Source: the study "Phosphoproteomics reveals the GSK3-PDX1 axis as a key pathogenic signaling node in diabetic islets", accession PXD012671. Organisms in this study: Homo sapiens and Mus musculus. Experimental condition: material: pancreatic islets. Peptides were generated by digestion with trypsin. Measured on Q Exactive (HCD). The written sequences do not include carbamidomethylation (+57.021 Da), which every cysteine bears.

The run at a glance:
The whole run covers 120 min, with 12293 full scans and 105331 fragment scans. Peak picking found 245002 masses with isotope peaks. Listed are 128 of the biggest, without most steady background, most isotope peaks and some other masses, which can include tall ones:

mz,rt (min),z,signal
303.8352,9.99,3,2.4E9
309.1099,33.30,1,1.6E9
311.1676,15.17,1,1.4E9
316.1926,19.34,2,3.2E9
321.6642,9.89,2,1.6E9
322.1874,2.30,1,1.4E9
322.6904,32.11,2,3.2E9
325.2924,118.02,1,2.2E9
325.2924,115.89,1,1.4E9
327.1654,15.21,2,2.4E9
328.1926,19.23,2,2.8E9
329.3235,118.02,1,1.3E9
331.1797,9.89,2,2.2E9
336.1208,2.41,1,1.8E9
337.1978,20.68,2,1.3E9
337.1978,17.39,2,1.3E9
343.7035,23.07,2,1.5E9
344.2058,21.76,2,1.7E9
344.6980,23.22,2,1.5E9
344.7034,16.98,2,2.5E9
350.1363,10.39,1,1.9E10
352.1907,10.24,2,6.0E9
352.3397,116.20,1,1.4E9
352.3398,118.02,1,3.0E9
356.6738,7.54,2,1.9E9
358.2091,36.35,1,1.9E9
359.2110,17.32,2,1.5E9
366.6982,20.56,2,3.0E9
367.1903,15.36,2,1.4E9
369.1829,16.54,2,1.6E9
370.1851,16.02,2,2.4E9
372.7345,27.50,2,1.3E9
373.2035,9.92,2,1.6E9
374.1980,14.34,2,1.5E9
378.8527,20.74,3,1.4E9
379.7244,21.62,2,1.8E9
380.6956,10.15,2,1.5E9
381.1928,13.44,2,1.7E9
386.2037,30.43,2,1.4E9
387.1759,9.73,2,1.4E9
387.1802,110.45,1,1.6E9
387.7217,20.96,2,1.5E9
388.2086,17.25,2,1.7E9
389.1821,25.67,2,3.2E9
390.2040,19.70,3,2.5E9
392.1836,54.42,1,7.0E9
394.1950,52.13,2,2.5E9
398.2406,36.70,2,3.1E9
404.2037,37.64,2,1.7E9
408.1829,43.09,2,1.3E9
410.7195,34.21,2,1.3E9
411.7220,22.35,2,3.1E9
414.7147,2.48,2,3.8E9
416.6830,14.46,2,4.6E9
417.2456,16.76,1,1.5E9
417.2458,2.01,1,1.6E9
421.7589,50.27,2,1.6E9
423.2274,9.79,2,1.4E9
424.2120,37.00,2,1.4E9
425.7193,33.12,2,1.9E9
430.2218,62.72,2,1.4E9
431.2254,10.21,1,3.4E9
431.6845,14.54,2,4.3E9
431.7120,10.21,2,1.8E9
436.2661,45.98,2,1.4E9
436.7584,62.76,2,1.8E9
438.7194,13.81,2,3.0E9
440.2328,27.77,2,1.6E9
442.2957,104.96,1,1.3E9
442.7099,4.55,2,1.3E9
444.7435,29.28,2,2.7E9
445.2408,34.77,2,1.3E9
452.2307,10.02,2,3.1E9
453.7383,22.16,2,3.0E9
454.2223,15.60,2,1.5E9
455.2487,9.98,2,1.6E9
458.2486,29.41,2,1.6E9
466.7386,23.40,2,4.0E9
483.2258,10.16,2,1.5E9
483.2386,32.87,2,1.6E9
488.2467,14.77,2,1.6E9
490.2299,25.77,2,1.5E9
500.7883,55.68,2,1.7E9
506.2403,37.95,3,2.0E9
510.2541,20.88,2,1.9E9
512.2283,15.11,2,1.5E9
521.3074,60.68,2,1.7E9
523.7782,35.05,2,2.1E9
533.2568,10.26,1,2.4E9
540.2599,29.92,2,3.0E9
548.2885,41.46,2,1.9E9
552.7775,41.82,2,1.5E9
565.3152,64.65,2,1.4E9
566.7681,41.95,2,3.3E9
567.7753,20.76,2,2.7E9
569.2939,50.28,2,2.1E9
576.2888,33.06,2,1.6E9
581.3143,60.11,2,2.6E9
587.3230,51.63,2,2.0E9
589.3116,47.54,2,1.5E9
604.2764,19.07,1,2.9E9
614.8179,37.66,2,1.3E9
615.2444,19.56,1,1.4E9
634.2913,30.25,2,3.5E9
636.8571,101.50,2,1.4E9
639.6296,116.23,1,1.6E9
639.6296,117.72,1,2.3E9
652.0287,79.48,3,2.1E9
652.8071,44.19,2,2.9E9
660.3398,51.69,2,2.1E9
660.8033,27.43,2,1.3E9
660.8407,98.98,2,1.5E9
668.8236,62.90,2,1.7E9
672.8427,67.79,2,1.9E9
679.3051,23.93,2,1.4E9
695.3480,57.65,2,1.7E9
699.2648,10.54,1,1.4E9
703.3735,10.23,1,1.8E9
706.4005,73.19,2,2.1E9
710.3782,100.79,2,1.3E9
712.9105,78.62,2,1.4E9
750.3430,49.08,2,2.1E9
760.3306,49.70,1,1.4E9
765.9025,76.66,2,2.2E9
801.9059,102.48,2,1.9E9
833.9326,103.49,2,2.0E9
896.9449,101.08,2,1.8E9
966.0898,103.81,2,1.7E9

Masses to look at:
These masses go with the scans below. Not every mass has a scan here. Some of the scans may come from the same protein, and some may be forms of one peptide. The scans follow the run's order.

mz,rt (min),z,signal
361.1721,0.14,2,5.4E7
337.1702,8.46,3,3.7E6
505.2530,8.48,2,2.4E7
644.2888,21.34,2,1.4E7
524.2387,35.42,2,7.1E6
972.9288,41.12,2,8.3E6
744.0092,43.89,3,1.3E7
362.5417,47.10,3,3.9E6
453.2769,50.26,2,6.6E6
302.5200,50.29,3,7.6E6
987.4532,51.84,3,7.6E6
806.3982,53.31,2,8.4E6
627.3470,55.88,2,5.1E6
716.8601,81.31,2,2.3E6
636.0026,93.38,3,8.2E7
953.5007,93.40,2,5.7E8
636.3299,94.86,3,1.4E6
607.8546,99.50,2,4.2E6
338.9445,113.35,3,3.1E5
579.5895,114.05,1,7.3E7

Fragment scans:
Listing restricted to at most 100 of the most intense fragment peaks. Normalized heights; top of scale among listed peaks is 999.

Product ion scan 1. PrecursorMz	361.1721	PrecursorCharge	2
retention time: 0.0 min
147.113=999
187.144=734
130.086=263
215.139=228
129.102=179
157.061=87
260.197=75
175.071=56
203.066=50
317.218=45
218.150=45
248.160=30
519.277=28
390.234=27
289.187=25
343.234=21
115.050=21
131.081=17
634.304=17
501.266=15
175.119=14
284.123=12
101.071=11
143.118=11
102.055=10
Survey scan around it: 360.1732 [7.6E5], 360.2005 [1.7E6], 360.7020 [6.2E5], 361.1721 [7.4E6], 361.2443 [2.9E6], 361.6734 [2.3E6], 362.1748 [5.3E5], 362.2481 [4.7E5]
Assignments: y1 +K 147.113; y2 +A 218.150; y3 +A 289.187; y4 +T 390.234; y5 +E 519.277; y6 +D 634.304; b2 +SD 203.066; y1-H2O 129.102; y1-NH3 130.086; y5-H2O 501.266; a2 175.071; Imm-E 102.055
Ranking:
- SDETAAK 0.99
From: Heat shock protein beta-1 (HSPB1, P04792)

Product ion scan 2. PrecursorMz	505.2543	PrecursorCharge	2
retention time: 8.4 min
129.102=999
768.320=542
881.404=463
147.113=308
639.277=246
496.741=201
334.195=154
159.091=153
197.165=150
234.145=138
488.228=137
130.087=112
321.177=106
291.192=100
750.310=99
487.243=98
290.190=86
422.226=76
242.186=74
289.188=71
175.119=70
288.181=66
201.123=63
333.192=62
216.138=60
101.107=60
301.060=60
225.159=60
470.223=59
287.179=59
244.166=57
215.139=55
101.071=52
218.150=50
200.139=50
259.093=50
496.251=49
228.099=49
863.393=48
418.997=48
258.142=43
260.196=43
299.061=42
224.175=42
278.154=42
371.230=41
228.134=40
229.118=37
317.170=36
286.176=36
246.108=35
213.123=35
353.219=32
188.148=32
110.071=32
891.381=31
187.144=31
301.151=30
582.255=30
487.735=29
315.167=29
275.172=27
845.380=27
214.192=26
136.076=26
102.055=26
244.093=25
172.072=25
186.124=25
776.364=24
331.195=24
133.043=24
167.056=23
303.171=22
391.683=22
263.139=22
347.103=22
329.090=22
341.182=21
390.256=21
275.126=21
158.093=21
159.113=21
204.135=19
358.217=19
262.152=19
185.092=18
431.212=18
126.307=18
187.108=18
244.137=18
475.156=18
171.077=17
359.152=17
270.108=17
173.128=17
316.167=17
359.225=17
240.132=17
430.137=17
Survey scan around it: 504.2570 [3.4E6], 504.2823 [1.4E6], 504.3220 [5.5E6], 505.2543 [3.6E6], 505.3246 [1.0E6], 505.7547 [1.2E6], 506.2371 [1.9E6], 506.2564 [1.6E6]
Assignments: y1 +K 147.113; y2 +S 234.145; y3 +S 321.177; y4 +T 422.226; y5 +C 582.255; y6 +G 639.277; y7 +E 768.320; y8 +L 881.404; b2 +KL 242.186; b3 +E 371.230; b7 776.364; b8 +S 863.393; y1-H2O 129.102; y1-NH3 130.087; y7-H2O 750.310; b2-H2O 224.175; b2-NH3 225.159; b3-H2O 353.219; b8-H2O 845.380; a1 101.107; a2 214.192; parent-H2O++ 496.251; parent-NH3++ 496.741; int EGC-H2O 329.090; int EGC 347.103; Imm-E 102.055; Imm-C(cam) 133.043
Ranking:
- KLEGCTSSK 0.99
From: Shootin-1 (SHTN1, A0MZ66)

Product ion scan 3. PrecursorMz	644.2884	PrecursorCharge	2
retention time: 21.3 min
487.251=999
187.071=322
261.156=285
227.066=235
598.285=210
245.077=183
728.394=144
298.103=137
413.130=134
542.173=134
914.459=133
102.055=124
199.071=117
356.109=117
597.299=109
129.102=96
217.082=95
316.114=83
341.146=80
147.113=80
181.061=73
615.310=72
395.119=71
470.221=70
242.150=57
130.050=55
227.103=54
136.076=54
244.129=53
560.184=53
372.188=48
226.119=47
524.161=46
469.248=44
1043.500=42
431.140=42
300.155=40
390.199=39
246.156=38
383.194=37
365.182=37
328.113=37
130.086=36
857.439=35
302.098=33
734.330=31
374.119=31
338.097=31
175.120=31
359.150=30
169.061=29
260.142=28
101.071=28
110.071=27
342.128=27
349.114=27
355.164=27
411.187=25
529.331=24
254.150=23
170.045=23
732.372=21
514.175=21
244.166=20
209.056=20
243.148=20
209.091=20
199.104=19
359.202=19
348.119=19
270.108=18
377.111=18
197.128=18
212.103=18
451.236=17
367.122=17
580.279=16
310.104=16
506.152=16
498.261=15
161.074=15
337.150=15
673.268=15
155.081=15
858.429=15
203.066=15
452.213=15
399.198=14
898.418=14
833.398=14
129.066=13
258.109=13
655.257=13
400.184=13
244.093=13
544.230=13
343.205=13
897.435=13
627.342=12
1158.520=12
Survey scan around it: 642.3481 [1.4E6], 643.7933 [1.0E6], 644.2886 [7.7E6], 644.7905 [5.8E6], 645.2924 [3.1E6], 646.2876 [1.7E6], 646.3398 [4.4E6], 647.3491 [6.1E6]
Assignments: y1 +K 147.113; y2 +N 261.156; y3 +E 390.199; y4 +P 487.251; y5 +Q 615.310; y6 +I 728.394; y7 +E 857.439; y8 +G 914.459; y9 +E 1043.500; y10 +D 1158.520; b2 +ED 245.077; b3 +E 374.119; b4 +G 431.140; b5 +E 560.184; b6 +I 673.268; y1-H2O 129.102; y1-NH3 130.086; y2-NH3 244.129; y3-H2O 372.188; y4-NH3 470.221; y5-H2O 597.299; y5-NH3 598.285; y8-NH3 897.435; b2-H2O 227.066; b3-H2O 356.109; b4-H2O 413.130; b5-H2O 542.173; b6-H2O 655.257; a1 102.055; a2 217.082; int EG-H2O 169.061; int EG 187.071; int PE-H2O 209.091; int QP 226.119; int PE 227.103; int IQ 242.150; int EN 244.093; int EGE-H2O 298.103; int GEI 300.155; int DEG 302.098; int EGE 316.114; int QPE-H2O 337.150; int PEN 341.146; int QPE 355.164; Imm-Q 101.071
Ranking:
- EDEGEIQPENK 0.99
From: Shootin-1 (SHTN1, A0MZ66)

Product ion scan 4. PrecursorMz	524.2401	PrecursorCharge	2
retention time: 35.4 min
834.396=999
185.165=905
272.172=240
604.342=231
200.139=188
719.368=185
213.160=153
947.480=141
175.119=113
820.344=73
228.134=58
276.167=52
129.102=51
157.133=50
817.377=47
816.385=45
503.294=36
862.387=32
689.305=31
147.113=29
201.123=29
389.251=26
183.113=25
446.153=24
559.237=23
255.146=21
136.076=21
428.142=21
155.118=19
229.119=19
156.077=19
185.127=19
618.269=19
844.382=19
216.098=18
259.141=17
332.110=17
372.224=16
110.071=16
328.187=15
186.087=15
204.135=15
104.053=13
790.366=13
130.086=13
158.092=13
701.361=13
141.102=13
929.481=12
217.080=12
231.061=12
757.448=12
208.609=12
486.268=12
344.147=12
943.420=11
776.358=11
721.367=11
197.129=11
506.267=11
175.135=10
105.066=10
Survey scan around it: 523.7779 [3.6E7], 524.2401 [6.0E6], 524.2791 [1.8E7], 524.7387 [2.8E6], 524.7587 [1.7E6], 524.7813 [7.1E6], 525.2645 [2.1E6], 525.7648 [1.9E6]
Assignments: y1 +R 175.119; y2 +P 272.172; y5 +ACD 618.269; y6 +A 689.305; y7 +M 820.344; b2 +NI 228.134; y1-NH3 158.092; y2-NH3 255.146; a2 200.139; Imm-M 104.053
Ranking:
- NIMAACDPR 0.99
From: Tubulin beta-1 chain (Tubb1, A2AQ07, Mus musculus)
Probable second peptide in the scan: VIDDTNITR, 2+, precursor 523.78. Ions: b2 213.160; y2 276.167; b3 328.187; y3 389.251; y4 503.294; y5 604.342; y6 719.368; y7 834.396; y8 947.480

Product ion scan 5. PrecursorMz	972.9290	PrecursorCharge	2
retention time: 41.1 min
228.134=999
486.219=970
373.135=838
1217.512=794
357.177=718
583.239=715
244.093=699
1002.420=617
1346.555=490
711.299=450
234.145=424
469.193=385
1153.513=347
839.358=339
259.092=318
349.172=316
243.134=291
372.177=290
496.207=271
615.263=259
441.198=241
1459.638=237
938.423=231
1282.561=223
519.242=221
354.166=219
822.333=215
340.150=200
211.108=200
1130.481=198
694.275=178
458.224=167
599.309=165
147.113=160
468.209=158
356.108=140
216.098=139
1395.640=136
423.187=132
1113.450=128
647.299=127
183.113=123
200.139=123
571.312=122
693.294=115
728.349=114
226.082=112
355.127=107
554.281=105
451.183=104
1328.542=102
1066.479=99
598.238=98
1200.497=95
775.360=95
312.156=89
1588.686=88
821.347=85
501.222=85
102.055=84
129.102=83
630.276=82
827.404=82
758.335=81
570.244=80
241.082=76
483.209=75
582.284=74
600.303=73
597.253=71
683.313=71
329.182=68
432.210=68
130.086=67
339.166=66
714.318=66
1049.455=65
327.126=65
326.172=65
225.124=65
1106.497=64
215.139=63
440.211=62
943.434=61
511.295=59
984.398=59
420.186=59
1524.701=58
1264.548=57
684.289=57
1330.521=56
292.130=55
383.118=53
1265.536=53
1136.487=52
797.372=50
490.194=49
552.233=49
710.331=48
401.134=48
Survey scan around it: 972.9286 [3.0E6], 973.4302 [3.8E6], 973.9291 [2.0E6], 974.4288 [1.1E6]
Assignments: y1 +K 147.113; y2 +S 234.145; y3 +D 349.172; y4 +M[+15.9949] 496.207; y5 +S 583.239; y6 +Q 711.299; y7 +Q 839.358; y8 +Y 1002.420; y9 +Q 1130.481; y10 +S 1217.512; y11 +E 1346.555; y12 +L 1459.638; y13 +E 1588.686; b2 +IN 228.134; b3 +E 357.177; b4 +E 486.219; b5 +L 599.309; b6 +E 728.349; b8 +SQ 943.434; b9 +Y 1106.497; y1-H2O 129.102; y1-NH3 130.086; y4-CH4SO 432.210; y5-CH4SO 519.242; y6-CH4SO 647.299; y6-H2O 693.294; y6-NH3 694.275; y7-CH4SO 775.360; y7-H2O 821.347; y7-NH3 822.333; y8-CH4SO 938.423; y9-CH4SO 1066.479; y9-NH3 1113.450; y10-CH4SO 1153.513; y11-CH4SO 1282.561; y11-H2O 1328.542; y12-CH4SO 1395.640; b2-NH3 211.108; b3-H2O 339.166; b3-NH3 340.150; b4-H2O 468.209; b4-NH3 469.193; b6-H2O 710.331; b7-H2O 797.372; a2 200.139; a3 329.182; a4 458.224; a5 571.312; int EL-CO 215.139; int SQ 216.098; int EL-H2O 225.124; int NE-H2O 226.082; int EE-H2O 241.082; int EL 243.134; int NE 244.093; int EE 259.092; int QY 292.130; int EEL-H2O 354.166; int NEE-H2O 355.127; int EEL 372.177; int NEE 373.135; int QYQ 420.186; int EELE 501.222; Imm-E 102.055
Ranking:
- INEELESQYQQSM[+15.9949]DSK 0.99
From: Small acidic protein (SMAP, O00193)

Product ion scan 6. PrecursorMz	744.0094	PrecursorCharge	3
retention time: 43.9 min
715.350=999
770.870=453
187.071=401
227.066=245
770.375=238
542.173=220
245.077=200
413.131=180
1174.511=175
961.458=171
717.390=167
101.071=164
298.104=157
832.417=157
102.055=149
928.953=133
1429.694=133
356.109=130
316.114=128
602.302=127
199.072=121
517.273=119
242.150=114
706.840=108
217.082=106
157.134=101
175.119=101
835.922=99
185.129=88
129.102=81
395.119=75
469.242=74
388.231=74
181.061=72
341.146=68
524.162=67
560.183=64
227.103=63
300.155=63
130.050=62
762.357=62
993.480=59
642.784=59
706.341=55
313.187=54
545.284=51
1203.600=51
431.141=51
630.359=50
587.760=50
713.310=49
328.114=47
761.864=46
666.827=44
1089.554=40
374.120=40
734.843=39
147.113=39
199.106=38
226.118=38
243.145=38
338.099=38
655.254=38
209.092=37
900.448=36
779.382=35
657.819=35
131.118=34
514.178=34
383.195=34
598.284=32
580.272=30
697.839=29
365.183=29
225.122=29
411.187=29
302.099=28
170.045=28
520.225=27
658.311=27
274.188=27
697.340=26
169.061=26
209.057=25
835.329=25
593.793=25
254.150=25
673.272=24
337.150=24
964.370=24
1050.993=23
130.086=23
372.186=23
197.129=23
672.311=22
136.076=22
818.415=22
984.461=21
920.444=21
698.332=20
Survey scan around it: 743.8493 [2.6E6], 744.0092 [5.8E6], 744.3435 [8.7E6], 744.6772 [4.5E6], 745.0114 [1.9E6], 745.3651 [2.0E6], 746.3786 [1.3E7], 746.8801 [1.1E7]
Relative to scan 3, the neutral mass is about 942.44 Da heavier. Shared peaks include scan 3's b2, b3, b4, b5 and b6. Shifted by that mass: that scan's y1 to 1089.554 (y9 here), y2 to 1203.600 (y10 here), y4 to 1429.694 (y12 here).
Assignments: y1 +R 175.119; y2 +V 274.188; y3 +N 388.231; y4 +E 517.273; y5 +I 630.359; y6 +S 717.390; y7 +D 832.417; y8 +E 961.458; y9 +K 1089.554; y9++ 545.284; y10 +N 1203.600; y10++ 602.302; y11++ +E 666.827; y12 +P 1429.694; y12++ 715.350; y13++ +Q 779.382; y14++ +I 835.922; y15++ +E 900.448; y16++ +G 928.953; y17++ +E 993.480; y18++ +D 1050.993; b2 +ED 245.077; b3 +E 374.120; b4 +G 431.141; b5 +E 560.183; b6 +I 673.272; y10-NH3++ 593.793; y11-H2O++ 657.819; y11-NH3++ 658.311; y12-H2O++ 706.341; y12-NH3++ 706.840; y13-H2O++ 770.375; y13-NH3++ 770.870; y16-NH3++ 920.444; y17-H2O++ 984.461; b2-H2O 227.066; b3-H2O 356.109; b4-H2O 413.131; b5-H2O 542.173; b6-H2O 655.254; a1 102.055; a2 217.082; int EG-H2O 169.061; int EG 187.071; int PE-CO 199.106; int PE-H2O 209.092; int QP 226.118; int PE 227.103; int IQ 242.150; int NK 243.145; int EGE-H2O 298.104; int GEI 300.155; int DEG 302.099; int EGE 316.114; int PEN 341.146; int ENK 372.186; int PENK 469.242; int PENKE 598.284; int PENKED 713.310; Imm-Q 101.071
Ranking:
- EDEGEIQPENKEDSIENVR 0.99
From: Shootin-1 (SHTN1, A0MZ66)

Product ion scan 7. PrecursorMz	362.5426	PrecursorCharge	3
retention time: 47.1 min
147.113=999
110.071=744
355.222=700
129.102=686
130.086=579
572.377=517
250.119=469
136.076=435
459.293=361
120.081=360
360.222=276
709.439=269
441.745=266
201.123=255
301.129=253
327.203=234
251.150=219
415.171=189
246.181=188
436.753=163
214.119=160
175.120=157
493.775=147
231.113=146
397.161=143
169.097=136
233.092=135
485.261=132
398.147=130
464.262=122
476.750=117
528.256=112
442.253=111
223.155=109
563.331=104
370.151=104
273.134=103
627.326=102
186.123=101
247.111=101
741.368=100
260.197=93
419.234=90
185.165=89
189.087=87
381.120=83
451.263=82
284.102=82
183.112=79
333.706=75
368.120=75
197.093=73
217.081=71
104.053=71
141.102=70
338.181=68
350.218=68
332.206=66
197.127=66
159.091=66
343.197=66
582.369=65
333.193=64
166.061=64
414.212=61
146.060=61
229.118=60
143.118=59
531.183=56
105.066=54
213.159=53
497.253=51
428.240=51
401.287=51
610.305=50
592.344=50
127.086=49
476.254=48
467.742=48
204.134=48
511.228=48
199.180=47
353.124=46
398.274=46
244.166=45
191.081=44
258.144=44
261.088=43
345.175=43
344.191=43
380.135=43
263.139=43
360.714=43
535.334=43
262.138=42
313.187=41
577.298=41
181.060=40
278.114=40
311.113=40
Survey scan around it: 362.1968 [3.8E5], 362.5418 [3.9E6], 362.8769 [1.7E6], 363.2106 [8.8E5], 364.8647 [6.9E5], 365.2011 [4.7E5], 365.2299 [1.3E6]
Assignments: y1 +K 147.113; y2 +V 246.181; y3 +N 360.222; y4 +V 459.293; y5 +L 572.377; y6 +H 709.439; y6++ 355.222; y7++ +Y 436.753; y8++ +N 493.775; b2 +VN 214.119; b5 +YHL 627.326; y1-H2O 129.102; y1-NH3 130.086; y3-NH3 343.197; y7-NH3++ 428.240; y8-NH3++ 485.261; b2-NH3 197.093; b5-NH3 610.305; a2 186.123; int LV-CO 185.165; int LV 213.159; int HL-CO 223.155; int NY-CO 250.119; int HL 251.150; int YH-CO 273.134; int NY 278.114; int YH 301.129; int VNV 313.187; int LVN 327.203; int HLV 350.218; int YHL 414.212; int NYH 415.171; int HLVN 464.262; int NYHL 528.256; Imm-H 110.071; Imm-Y 136.076
Ranking:
- VNYHLVNVK 0.99
From: Methylenetetrahydrofolate reductase (NADPH) (MTHFR, P42898)

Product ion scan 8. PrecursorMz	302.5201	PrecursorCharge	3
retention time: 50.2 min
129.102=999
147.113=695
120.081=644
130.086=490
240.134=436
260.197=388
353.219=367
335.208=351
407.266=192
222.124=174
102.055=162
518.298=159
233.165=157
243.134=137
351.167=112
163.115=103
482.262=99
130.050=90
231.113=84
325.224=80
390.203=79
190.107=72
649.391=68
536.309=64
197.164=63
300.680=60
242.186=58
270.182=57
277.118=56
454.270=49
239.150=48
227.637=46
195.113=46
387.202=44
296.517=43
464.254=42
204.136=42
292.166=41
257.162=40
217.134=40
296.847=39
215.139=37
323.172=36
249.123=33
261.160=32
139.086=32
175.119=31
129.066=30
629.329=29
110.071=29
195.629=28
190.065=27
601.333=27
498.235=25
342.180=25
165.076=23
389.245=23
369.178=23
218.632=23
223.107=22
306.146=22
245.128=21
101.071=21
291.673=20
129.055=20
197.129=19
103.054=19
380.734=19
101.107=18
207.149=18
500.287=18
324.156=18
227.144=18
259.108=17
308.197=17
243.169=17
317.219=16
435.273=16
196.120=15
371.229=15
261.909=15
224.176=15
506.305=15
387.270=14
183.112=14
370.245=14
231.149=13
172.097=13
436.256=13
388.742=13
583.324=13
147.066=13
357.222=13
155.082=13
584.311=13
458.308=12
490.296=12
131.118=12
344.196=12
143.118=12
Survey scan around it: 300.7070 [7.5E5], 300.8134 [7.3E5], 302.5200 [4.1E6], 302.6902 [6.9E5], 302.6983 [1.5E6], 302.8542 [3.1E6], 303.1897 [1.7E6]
Assignments: y1 +K 147.113; y2 +L 260.197; y3 +F 407.266; y3++ 204.136; y4 +E 536.309; y5 +L 649.391; y5+++ 217.134; y6++ +K 389.245; b2 +QK 257.162; b3 +L 370.245; y1-H2O 129.102; y1-NH3 130.086; y2-H2O 242.186; y2-NH3 243.169; y4-H2O 518.298; y6-NH3++ 380.734; b2-H2O 239.150; b2-NH3 240.134; b2-H2O++ 120.081; b3-NH3 353.219; b4-NH3 482.262; b5-NH3 629.329; a1 101.071; parent-H2O+++ 296.517; parent-NH3+++ 296.847; int LE-CO 215.139; int FL-CO 233.165; int LE 243.134; int EF-CO 249.123; int EF-H2O 259.108; int FL 261.160; int EF 277.118; int KLE 371.229; int LEF 390.203; Imm-K 101.107; Imm-E 102.055
Ranking:
- QKLEFLK 0.99
From: Transmembrane 9 superfamily member 2 (TM9SF2, Q99805)

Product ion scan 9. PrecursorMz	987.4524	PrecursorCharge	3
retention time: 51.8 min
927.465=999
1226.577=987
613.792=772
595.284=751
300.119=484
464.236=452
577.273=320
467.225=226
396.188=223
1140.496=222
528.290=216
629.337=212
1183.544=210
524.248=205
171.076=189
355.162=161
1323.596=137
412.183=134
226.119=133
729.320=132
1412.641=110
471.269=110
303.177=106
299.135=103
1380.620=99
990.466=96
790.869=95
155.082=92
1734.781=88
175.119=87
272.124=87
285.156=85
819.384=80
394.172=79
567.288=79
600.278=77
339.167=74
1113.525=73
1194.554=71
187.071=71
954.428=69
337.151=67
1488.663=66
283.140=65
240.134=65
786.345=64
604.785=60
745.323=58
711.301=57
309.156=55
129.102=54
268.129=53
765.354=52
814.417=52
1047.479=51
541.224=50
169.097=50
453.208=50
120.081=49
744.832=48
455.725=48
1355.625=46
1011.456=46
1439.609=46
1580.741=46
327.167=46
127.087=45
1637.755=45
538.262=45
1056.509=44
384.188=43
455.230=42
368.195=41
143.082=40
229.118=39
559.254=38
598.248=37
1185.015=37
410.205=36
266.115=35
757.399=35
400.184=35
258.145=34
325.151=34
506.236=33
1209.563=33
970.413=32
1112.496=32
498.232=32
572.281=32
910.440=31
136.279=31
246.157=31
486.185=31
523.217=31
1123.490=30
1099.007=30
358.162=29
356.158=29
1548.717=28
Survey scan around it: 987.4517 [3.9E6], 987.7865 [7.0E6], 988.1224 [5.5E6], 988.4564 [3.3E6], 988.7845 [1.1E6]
Assignments: no ion series assigned
Ranking: unidentified

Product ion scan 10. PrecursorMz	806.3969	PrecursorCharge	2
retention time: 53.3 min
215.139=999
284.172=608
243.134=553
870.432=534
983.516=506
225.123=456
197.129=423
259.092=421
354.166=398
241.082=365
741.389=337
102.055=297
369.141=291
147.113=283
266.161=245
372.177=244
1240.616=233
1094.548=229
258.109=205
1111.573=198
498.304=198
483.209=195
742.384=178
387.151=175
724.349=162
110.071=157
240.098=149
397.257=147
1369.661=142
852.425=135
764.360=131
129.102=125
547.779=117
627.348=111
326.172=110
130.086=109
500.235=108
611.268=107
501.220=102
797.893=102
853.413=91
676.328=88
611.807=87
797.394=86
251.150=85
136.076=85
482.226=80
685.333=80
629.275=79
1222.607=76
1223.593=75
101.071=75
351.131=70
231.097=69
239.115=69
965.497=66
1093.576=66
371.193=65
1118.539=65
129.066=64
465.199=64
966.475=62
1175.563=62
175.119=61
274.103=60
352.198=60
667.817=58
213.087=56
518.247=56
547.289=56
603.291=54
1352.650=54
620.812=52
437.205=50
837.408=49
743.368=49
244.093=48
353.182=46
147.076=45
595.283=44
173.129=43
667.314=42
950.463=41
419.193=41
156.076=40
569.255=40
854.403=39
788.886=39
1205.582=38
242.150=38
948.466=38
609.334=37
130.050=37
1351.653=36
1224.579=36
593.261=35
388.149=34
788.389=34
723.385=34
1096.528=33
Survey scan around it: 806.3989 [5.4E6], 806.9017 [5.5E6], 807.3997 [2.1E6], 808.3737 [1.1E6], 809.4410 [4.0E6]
Assignments: y1 +K 147.113; y2 +H 284.172; y3 +L 397.257; y4 +T 498.304; y5 +E 627.348; y6 +N 741.389; y7 +E 870.432; y8 +L 983.516; y9 +Q 1111.573; y10 +E 1240.616; y10++ 620.812; y11 +E 1369.661; y11++ 685.333; b2 +EL 243.134; b3 +E 372.177; b4 +E 501.220; b5 +Q 629.275; y1-H2O 129.102; y1-NH3 130.086; y2-H2O 266.161; y5-H2O 609.334; y6-H2O 723.385; y7-H2O 852.425; y7-NH3 853.413; y8-H2O 965.497; y9-NH3 1094.548; y9-H2O++ 547.289; y9-NH3++ 547.779; y10-H2O 1222.607; y10-NH3 1223.593; y10-H2O++ 611.807; y11-H2O 1351.653; y11-H2O++ 676.328; b2-H2O 225.123; b3-H2O 354.166; b4-H2O 483.209; b5-H2O 611.268; b6-H2O 724.349; a1 102.055; a2 215.139; parent-H2O++ 797.394; int ET-H2O 213.087; int ET 231.097; int EQ-H2O 240.098; int EE-H2O 241.082; int QL 242.150; int EN 244.093; int LH 251.150; int EQ 258.109; int EE 259.092; int TLH 352.198; int EQL-H2O 353.182; int EEQ-H2O 369.141; int EQL 371.193; int EEQ 387.151; int LEEQ 500.235; Imm-Q 101.071; Imm-H 110.071; parent-H2O++ iso1 797.893; y11-H2O iso1 1352.650
Ranking:
- ELEEQLENETLHK 0.99
From: Shootin-1 (SHTN1, A0MZ66)

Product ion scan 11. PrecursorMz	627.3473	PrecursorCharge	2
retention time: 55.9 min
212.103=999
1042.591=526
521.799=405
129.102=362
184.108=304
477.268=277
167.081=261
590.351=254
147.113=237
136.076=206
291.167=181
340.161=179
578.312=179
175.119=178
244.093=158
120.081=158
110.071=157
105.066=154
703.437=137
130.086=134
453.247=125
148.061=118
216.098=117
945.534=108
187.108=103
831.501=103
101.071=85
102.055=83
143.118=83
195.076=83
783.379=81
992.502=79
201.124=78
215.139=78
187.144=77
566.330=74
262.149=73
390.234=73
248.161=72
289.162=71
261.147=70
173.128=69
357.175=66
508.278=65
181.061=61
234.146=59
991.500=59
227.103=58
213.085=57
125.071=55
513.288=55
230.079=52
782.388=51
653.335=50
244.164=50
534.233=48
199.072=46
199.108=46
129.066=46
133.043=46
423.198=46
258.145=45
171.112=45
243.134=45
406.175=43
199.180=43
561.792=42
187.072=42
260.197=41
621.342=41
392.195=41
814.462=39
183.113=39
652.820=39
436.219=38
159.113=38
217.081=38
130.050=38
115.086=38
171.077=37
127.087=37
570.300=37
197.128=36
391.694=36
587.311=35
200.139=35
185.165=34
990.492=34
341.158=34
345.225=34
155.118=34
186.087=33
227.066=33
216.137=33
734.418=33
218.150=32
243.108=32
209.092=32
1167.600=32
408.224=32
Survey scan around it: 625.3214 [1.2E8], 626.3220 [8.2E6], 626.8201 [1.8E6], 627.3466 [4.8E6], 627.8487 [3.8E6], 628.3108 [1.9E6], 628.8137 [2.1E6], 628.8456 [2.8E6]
Assignments: no ion series assigned
Ranking: no peptide assigned

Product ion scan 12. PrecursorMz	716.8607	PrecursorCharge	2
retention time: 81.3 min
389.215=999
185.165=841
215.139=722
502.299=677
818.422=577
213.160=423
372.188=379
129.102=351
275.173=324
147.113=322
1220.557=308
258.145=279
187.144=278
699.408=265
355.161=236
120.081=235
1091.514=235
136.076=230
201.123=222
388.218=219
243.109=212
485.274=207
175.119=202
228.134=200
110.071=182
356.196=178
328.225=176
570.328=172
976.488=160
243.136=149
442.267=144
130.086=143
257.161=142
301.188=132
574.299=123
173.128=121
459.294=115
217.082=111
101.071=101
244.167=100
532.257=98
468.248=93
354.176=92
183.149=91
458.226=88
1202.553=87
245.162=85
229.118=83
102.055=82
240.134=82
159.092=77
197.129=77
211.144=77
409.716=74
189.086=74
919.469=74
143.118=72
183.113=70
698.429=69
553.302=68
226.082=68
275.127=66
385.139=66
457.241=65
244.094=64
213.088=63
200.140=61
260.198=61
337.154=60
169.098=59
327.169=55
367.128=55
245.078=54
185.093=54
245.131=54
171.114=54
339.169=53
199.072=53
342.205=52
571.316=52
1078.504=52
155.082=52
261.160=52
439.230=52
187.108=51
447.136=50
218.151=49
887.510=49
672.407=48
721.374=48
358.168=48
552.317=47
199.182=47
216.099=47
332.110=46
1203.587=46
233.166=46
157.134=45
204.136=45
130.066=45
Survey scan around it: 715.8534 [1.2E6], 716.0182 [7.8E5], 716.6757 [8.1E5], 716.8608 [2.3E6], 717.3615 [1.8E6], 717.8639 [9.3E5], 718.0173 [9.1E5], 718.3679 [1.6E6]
Assignments: y1 +K 147.113; y2 +P 244.167; y3 +G 301.188; y4 +S 388.218; y5 +W 574.299; y6 +F 721.374; y7 +P 818.422; y7++ 409.716; y8 +T 919.469; y9 +G 976.488; y10 +D 1091.514; y11 +E 1220.557; b2 +VL 213.160; b3 +E 342.205; y1-H2O 129.102; y1-NH3 130.086; y11-H2O 1202.553; a2 185.165; int TPFW 532.257; Imm-E 102.055; Imm-F 120.081; Imm-W 159.092
Ranking:
- VLEDGTPFWSGPK 0.99
From: Ubiquitin-like modifier-activating enzyme 7 (UBA7, P41226)

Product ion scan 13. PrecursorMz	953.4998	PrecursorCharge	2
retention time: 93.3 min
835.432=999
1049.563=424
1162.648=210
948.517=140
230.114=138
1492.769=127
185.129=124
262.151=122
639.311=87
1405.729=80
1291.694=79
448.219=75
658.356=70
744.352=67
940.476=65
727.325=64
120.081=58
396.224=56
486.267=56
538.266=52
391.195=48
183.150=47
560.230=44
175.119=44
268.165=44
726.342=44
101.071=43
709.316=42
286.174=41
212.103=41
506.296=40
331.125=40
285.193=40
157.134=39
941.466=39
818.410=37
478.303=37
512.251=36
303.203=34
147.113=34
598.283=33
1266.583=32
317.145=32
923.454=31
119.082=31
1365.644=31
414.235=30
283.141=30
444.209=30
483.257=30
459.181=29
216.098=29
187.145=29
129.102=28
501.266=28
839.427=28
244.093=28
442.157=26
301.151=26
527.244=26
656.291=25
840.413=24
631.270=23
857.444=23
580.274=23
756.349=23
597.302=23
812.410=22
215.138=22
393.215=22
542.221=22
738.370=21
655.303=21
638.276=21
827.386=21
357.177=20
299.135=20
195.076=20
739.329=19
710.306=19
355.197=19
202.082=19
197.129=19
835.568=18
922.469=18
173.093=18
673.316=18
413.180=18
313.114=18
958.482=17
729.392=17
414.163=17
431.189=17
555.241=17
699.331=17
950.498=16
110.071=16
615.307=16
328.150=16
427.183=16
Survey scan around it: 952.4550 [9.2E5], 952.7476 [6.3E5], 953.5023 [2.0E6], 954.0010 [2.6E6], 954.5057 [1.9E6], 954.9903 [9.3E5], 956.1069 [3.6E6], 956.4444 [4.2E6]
Assignments: y1 +R 175.119; y2 +S 262.151; y3 +E 391.195; y4 +F 538.266; y5 +T 639.311; y7 +PV 835.432; y8 +I 948.517; y9 +T 1049.563; y10 +I 1162.648; y11 +E 1291.694; y12 +N 1405.729; y13 +S 1492.769; b2 +LA 185.129; b3 +T 286.174; b4 +Q 414.235; b5 +S 501.266; b6 +N 615.307; b7 +E 744.352; b8 +I 857.444; b9 +T 958.482; y7-NH3 818.410; b3-H2O 268.165; b4-H2O 396.224; b5-H2O 483.257; b6-H2O 597.302; b6-NH3 598.283; b7-H2O 726.342; b7-NH3 727.325; b8-H2O 839.427; b8-NH3 840.413; b9-H2O 940.476; b9-NH3 941.466; a2 157.134; int AT 173.093; int IT-CO 187.145; int PV 197.129; int SN 202.082; int TQ-H2O 212.103; int IT 215.138; int QS 216.098; int TQ 230.114; int NE 244.093; int ATQ-H2O 283.141; int TQS-H2O 299.135; int ATQ 301.151; int SNE-H2O 313.114; int TQS 317.145; int SNE 331.125; int NEI 357.177; int TQSN 431.189; int SNEI 444.209; int QSNE 459.181; Imm-Q 101.071; Imm-F 120.081
Ranking:
- LATQSNEITIPVTFESR 0.99
From: Heat shock protein beta-1 (HSPB1, P04792)

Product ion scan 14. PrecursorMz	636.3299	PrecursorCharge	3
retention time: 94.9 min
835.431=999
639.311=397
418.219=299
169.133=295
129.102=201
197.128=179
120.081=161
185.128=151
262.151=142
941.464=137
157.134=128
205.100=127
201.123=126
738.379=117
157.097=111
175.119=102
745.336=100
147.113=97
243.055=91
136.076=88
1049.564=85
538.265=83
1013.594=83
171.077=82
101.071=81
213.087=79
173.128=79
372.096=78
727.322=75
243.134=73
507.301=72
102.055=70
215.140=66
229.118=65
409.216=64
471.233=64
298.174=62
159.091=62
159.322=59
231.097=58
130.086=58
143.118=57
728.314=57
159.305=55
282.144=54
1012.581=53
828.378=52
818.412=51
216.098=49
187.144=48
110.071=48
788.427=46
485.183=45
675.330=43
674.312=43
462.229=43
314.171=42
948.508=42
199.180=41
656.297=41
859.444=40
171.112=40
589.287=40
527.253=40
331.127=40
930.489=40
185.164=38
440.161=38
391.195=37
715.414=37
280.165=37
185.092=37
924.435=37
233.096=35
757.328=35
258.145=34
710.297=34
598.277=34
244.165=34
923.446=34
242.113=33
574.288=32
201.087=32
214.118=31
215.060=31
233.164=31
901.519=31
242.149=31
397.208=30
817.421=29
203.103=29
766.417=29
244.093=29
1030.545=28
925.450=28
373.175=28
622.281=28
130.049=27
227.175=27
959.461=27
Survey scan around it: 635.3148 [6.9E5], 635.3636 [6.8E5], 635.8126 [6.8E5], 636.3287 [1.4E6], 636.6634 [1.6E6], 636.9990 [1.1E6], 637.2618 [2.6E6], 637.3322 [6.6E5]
Relative to scan 13, this peptide measures about 0.98 Da heavier. Recurring here: that scan's y1, y2, y3, y4, y5, y7, y8 and y9. Moved by the same mass: scan 13's b7 to 745.336, b9 to 959.461.
Assignments: y1 +R 175.119; y2 +S 262.151; y3 +E 391.195; y4 +F 538.265; y5 +T 639.311; y6 +V 738.379; y7 +P 835.431; y7++ 418.219; y8 +I 948.508; y9 +T 1049.564; b2 +LA 185.128; b7 745.336; b9 +IT 959.461; y5-NH3 622.281; y7-H2O 817.421; y7-NH3 818.412; y7-H2O++ 409.216; b4-H2O 397.208; b6-H2O 598.277; b7-H2O 727.322; b7-NH3 728.314; b9-H2O 941.464; a2 157.134; int PV-CO 169.133; int VT-CO 173.128; int IT-CO 187.144; int PV 197.128; int VT 201.123; int TQ[+0.9840]-CO 203.103; int TQ[+0.9840]-H2O 213.087; int IT 215.140; int NE-CO 216.098; int TQ[+0.9840] 231.097; int EI 243.134; int NE 244.093; int PVT-H2O 280.165; int PVT 298.174; int Q[+0.9840]SN 331.127; int PVTFE 574.288; Imm-E 102.055; Imm-F 120.081
Ranking:
- LATQ[+0.9840]SNEITIPVTFESR 0.55
- LATQSN[+0.9840]EITIPVTFESR 0.40
From: Heat shock protein beta-1 (HSPB1, P04792)

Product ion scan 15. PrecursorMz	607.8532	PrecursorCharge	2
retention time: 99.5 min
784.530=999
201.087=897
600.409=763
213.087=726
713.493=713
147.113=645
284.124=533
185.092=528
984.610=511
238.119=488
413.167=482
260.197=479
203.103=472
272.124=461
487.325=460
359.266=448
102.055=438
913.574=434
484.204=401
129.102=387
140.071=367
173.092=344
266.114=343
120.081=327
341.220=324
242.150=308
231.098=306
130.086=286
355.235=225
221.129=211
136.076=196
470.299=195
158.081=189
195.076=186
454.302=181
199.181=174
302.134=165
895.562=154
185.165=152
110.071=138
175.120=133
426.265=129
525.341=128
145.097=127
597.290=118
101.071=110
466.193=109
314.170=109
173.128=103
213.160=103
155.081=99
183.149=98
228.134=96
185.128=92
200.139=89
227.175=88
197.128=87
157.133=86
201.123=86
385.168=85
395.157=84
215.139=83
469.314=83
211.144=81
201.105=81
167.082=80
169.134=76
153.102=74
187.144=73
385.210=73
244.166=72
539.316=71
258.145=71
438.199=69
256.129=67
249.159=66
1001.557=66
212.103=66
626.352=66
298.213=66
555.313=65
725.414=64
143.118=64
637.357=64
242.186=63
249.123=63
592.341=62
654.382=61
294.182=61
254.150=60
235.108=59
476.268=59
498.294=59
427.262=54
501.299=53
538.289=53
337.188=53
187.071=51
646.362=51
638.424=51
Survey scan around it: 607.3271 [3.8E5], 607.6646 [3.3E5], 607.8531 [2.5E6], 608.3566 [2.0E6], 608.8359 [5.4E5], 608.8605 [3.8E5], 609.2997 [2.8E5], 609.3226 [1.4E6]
Assignments: y1 +K 147.113; y2 +L 260.197; y3 +V 359.266; y4 +Q 487.325; y5 +L 600.409; y6 +L 713.493; y7 +A 784.530; y8 +E 913.574; y9 +A 984.610; b2 +ET 231.098; b3 +A 302.134; y1-H2O 129.102; y1-NH3 130.086; y2-H2O 242.186; y4-H2O 469.314; y4-NH3 470.299; y8-H2O 895.562; b2-H2O 213.087; b3-H2O 284.124; b4-H2O 413.167; b5-H2O 484.204; b6-H2O 597.290; a1 102.055; a2 203.103; int TA-CO 145.097; int TA-H2O 155.081; int AL-CO 157.133; int TA 173.092; int AL 185.128; int VL-CO 185.165; int LL-CO 199.181; int QV-CO 200.139; int AE 201.087; int VL 213.160; int LL 227.175; int QV 228.134; int LQ 242.150; int AEA 272.124; int ALL 298.213; int EAL 314.170; int LQV 341.220; int LLQ 355.235; int AEAL 385.210; int LLQV 454.302; Imm-Q 101.071
Ranking:
- ETAEALLQVLK 0.99
From: Methylenetetrahydrofolate reductase (NADPH) (MTHFR, P42898)

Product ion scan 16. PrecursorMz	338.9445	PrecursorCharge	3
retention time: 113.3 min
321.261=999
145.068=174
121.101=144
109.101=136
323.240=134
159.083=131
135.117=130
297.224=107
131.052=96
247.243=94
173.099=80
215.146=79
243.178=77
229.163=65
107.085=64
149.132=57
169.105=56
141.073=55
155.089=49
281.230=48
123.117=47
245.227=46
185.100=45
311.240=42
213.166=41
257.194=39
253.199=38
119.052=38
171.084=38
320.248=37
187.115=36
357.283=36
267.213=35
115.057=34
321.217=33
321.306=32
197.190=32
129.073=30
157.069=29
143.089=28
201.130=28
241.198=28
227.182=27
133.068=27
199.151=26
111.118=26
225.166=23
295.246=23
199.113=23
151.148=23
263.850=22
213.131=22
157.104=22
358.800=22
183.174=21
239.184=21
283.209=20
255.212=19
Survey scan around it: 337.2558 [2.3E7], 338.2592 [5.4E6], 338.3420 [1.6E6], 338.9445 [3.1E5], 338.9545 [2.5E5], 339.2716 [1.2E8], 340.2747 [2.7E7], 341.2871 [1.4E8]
Assignments: no ion series assigned
Ranking: unassigned

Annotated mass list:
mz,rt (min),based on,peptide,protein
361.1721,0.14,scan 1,SDETAAK,HSPB1
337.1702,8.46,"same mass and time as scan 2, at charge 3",KLEGCTSSK,SHTN1
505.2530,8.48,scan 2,KLEGCTSSK,SHTN1
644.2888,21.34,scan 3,EDEGEIQPENK,SHTN1
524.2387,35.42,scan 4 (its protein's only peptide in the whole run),NIMAACDPR,Tubb1 (rests on one peptide)
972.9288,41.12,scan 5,INEELESQYQQSM[+15.9949]DSK,SMAP
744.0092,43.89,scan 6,EDEGEIQPENKEDSIENVR,SHTN1
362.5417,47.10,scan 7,VNYHLVNVK,MTHFR
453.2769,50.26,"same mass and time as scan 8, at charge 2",QKLEFLK,TM9SF2
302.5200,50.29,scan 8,QKLEFLK,TM9SF2
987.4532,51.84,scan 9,unknown,-
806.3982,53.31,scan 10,ELEEQLENETLHK,SHTN1
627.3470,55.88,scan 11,unknown,-
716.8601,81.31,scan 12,VLEDGTPFWSGPK,UBA7
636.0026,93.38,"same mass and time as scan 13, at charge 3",LATQSNEITIPVTFESR,HSPB1
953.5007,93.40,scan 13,LATQSNEITIPVTFESR,HSPB1
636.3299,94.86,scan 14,LATQ[+0.9840]SNEITIPVTFESR (site uncertain),HSPB1
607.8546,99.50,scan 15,ETAEALLQVLK,MTHFR
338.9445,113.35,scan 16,unknown,-
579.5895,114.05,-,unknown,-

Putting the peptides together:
- Scans 1, 13 and 14: 2 peptides of Heat shock protein beta-1 (HSPB1, P04792). These scans cover residues 172-188 and 199-205 of its 205 residues.
- Scans 2, 3, 6 and 10: 4 peptides of Shootin-1 (SHTN1, A0MZ66). These scans cover residues 289-301, 546-554 and 606-624 of its 631 residues.
- Scans 7 and 15: 2 peptides of Methylenetetrahydrofolate reductase (NADPH) (MTHFR, P42898). These scans cover residues 520-530 and 536-544 of its 656 residues.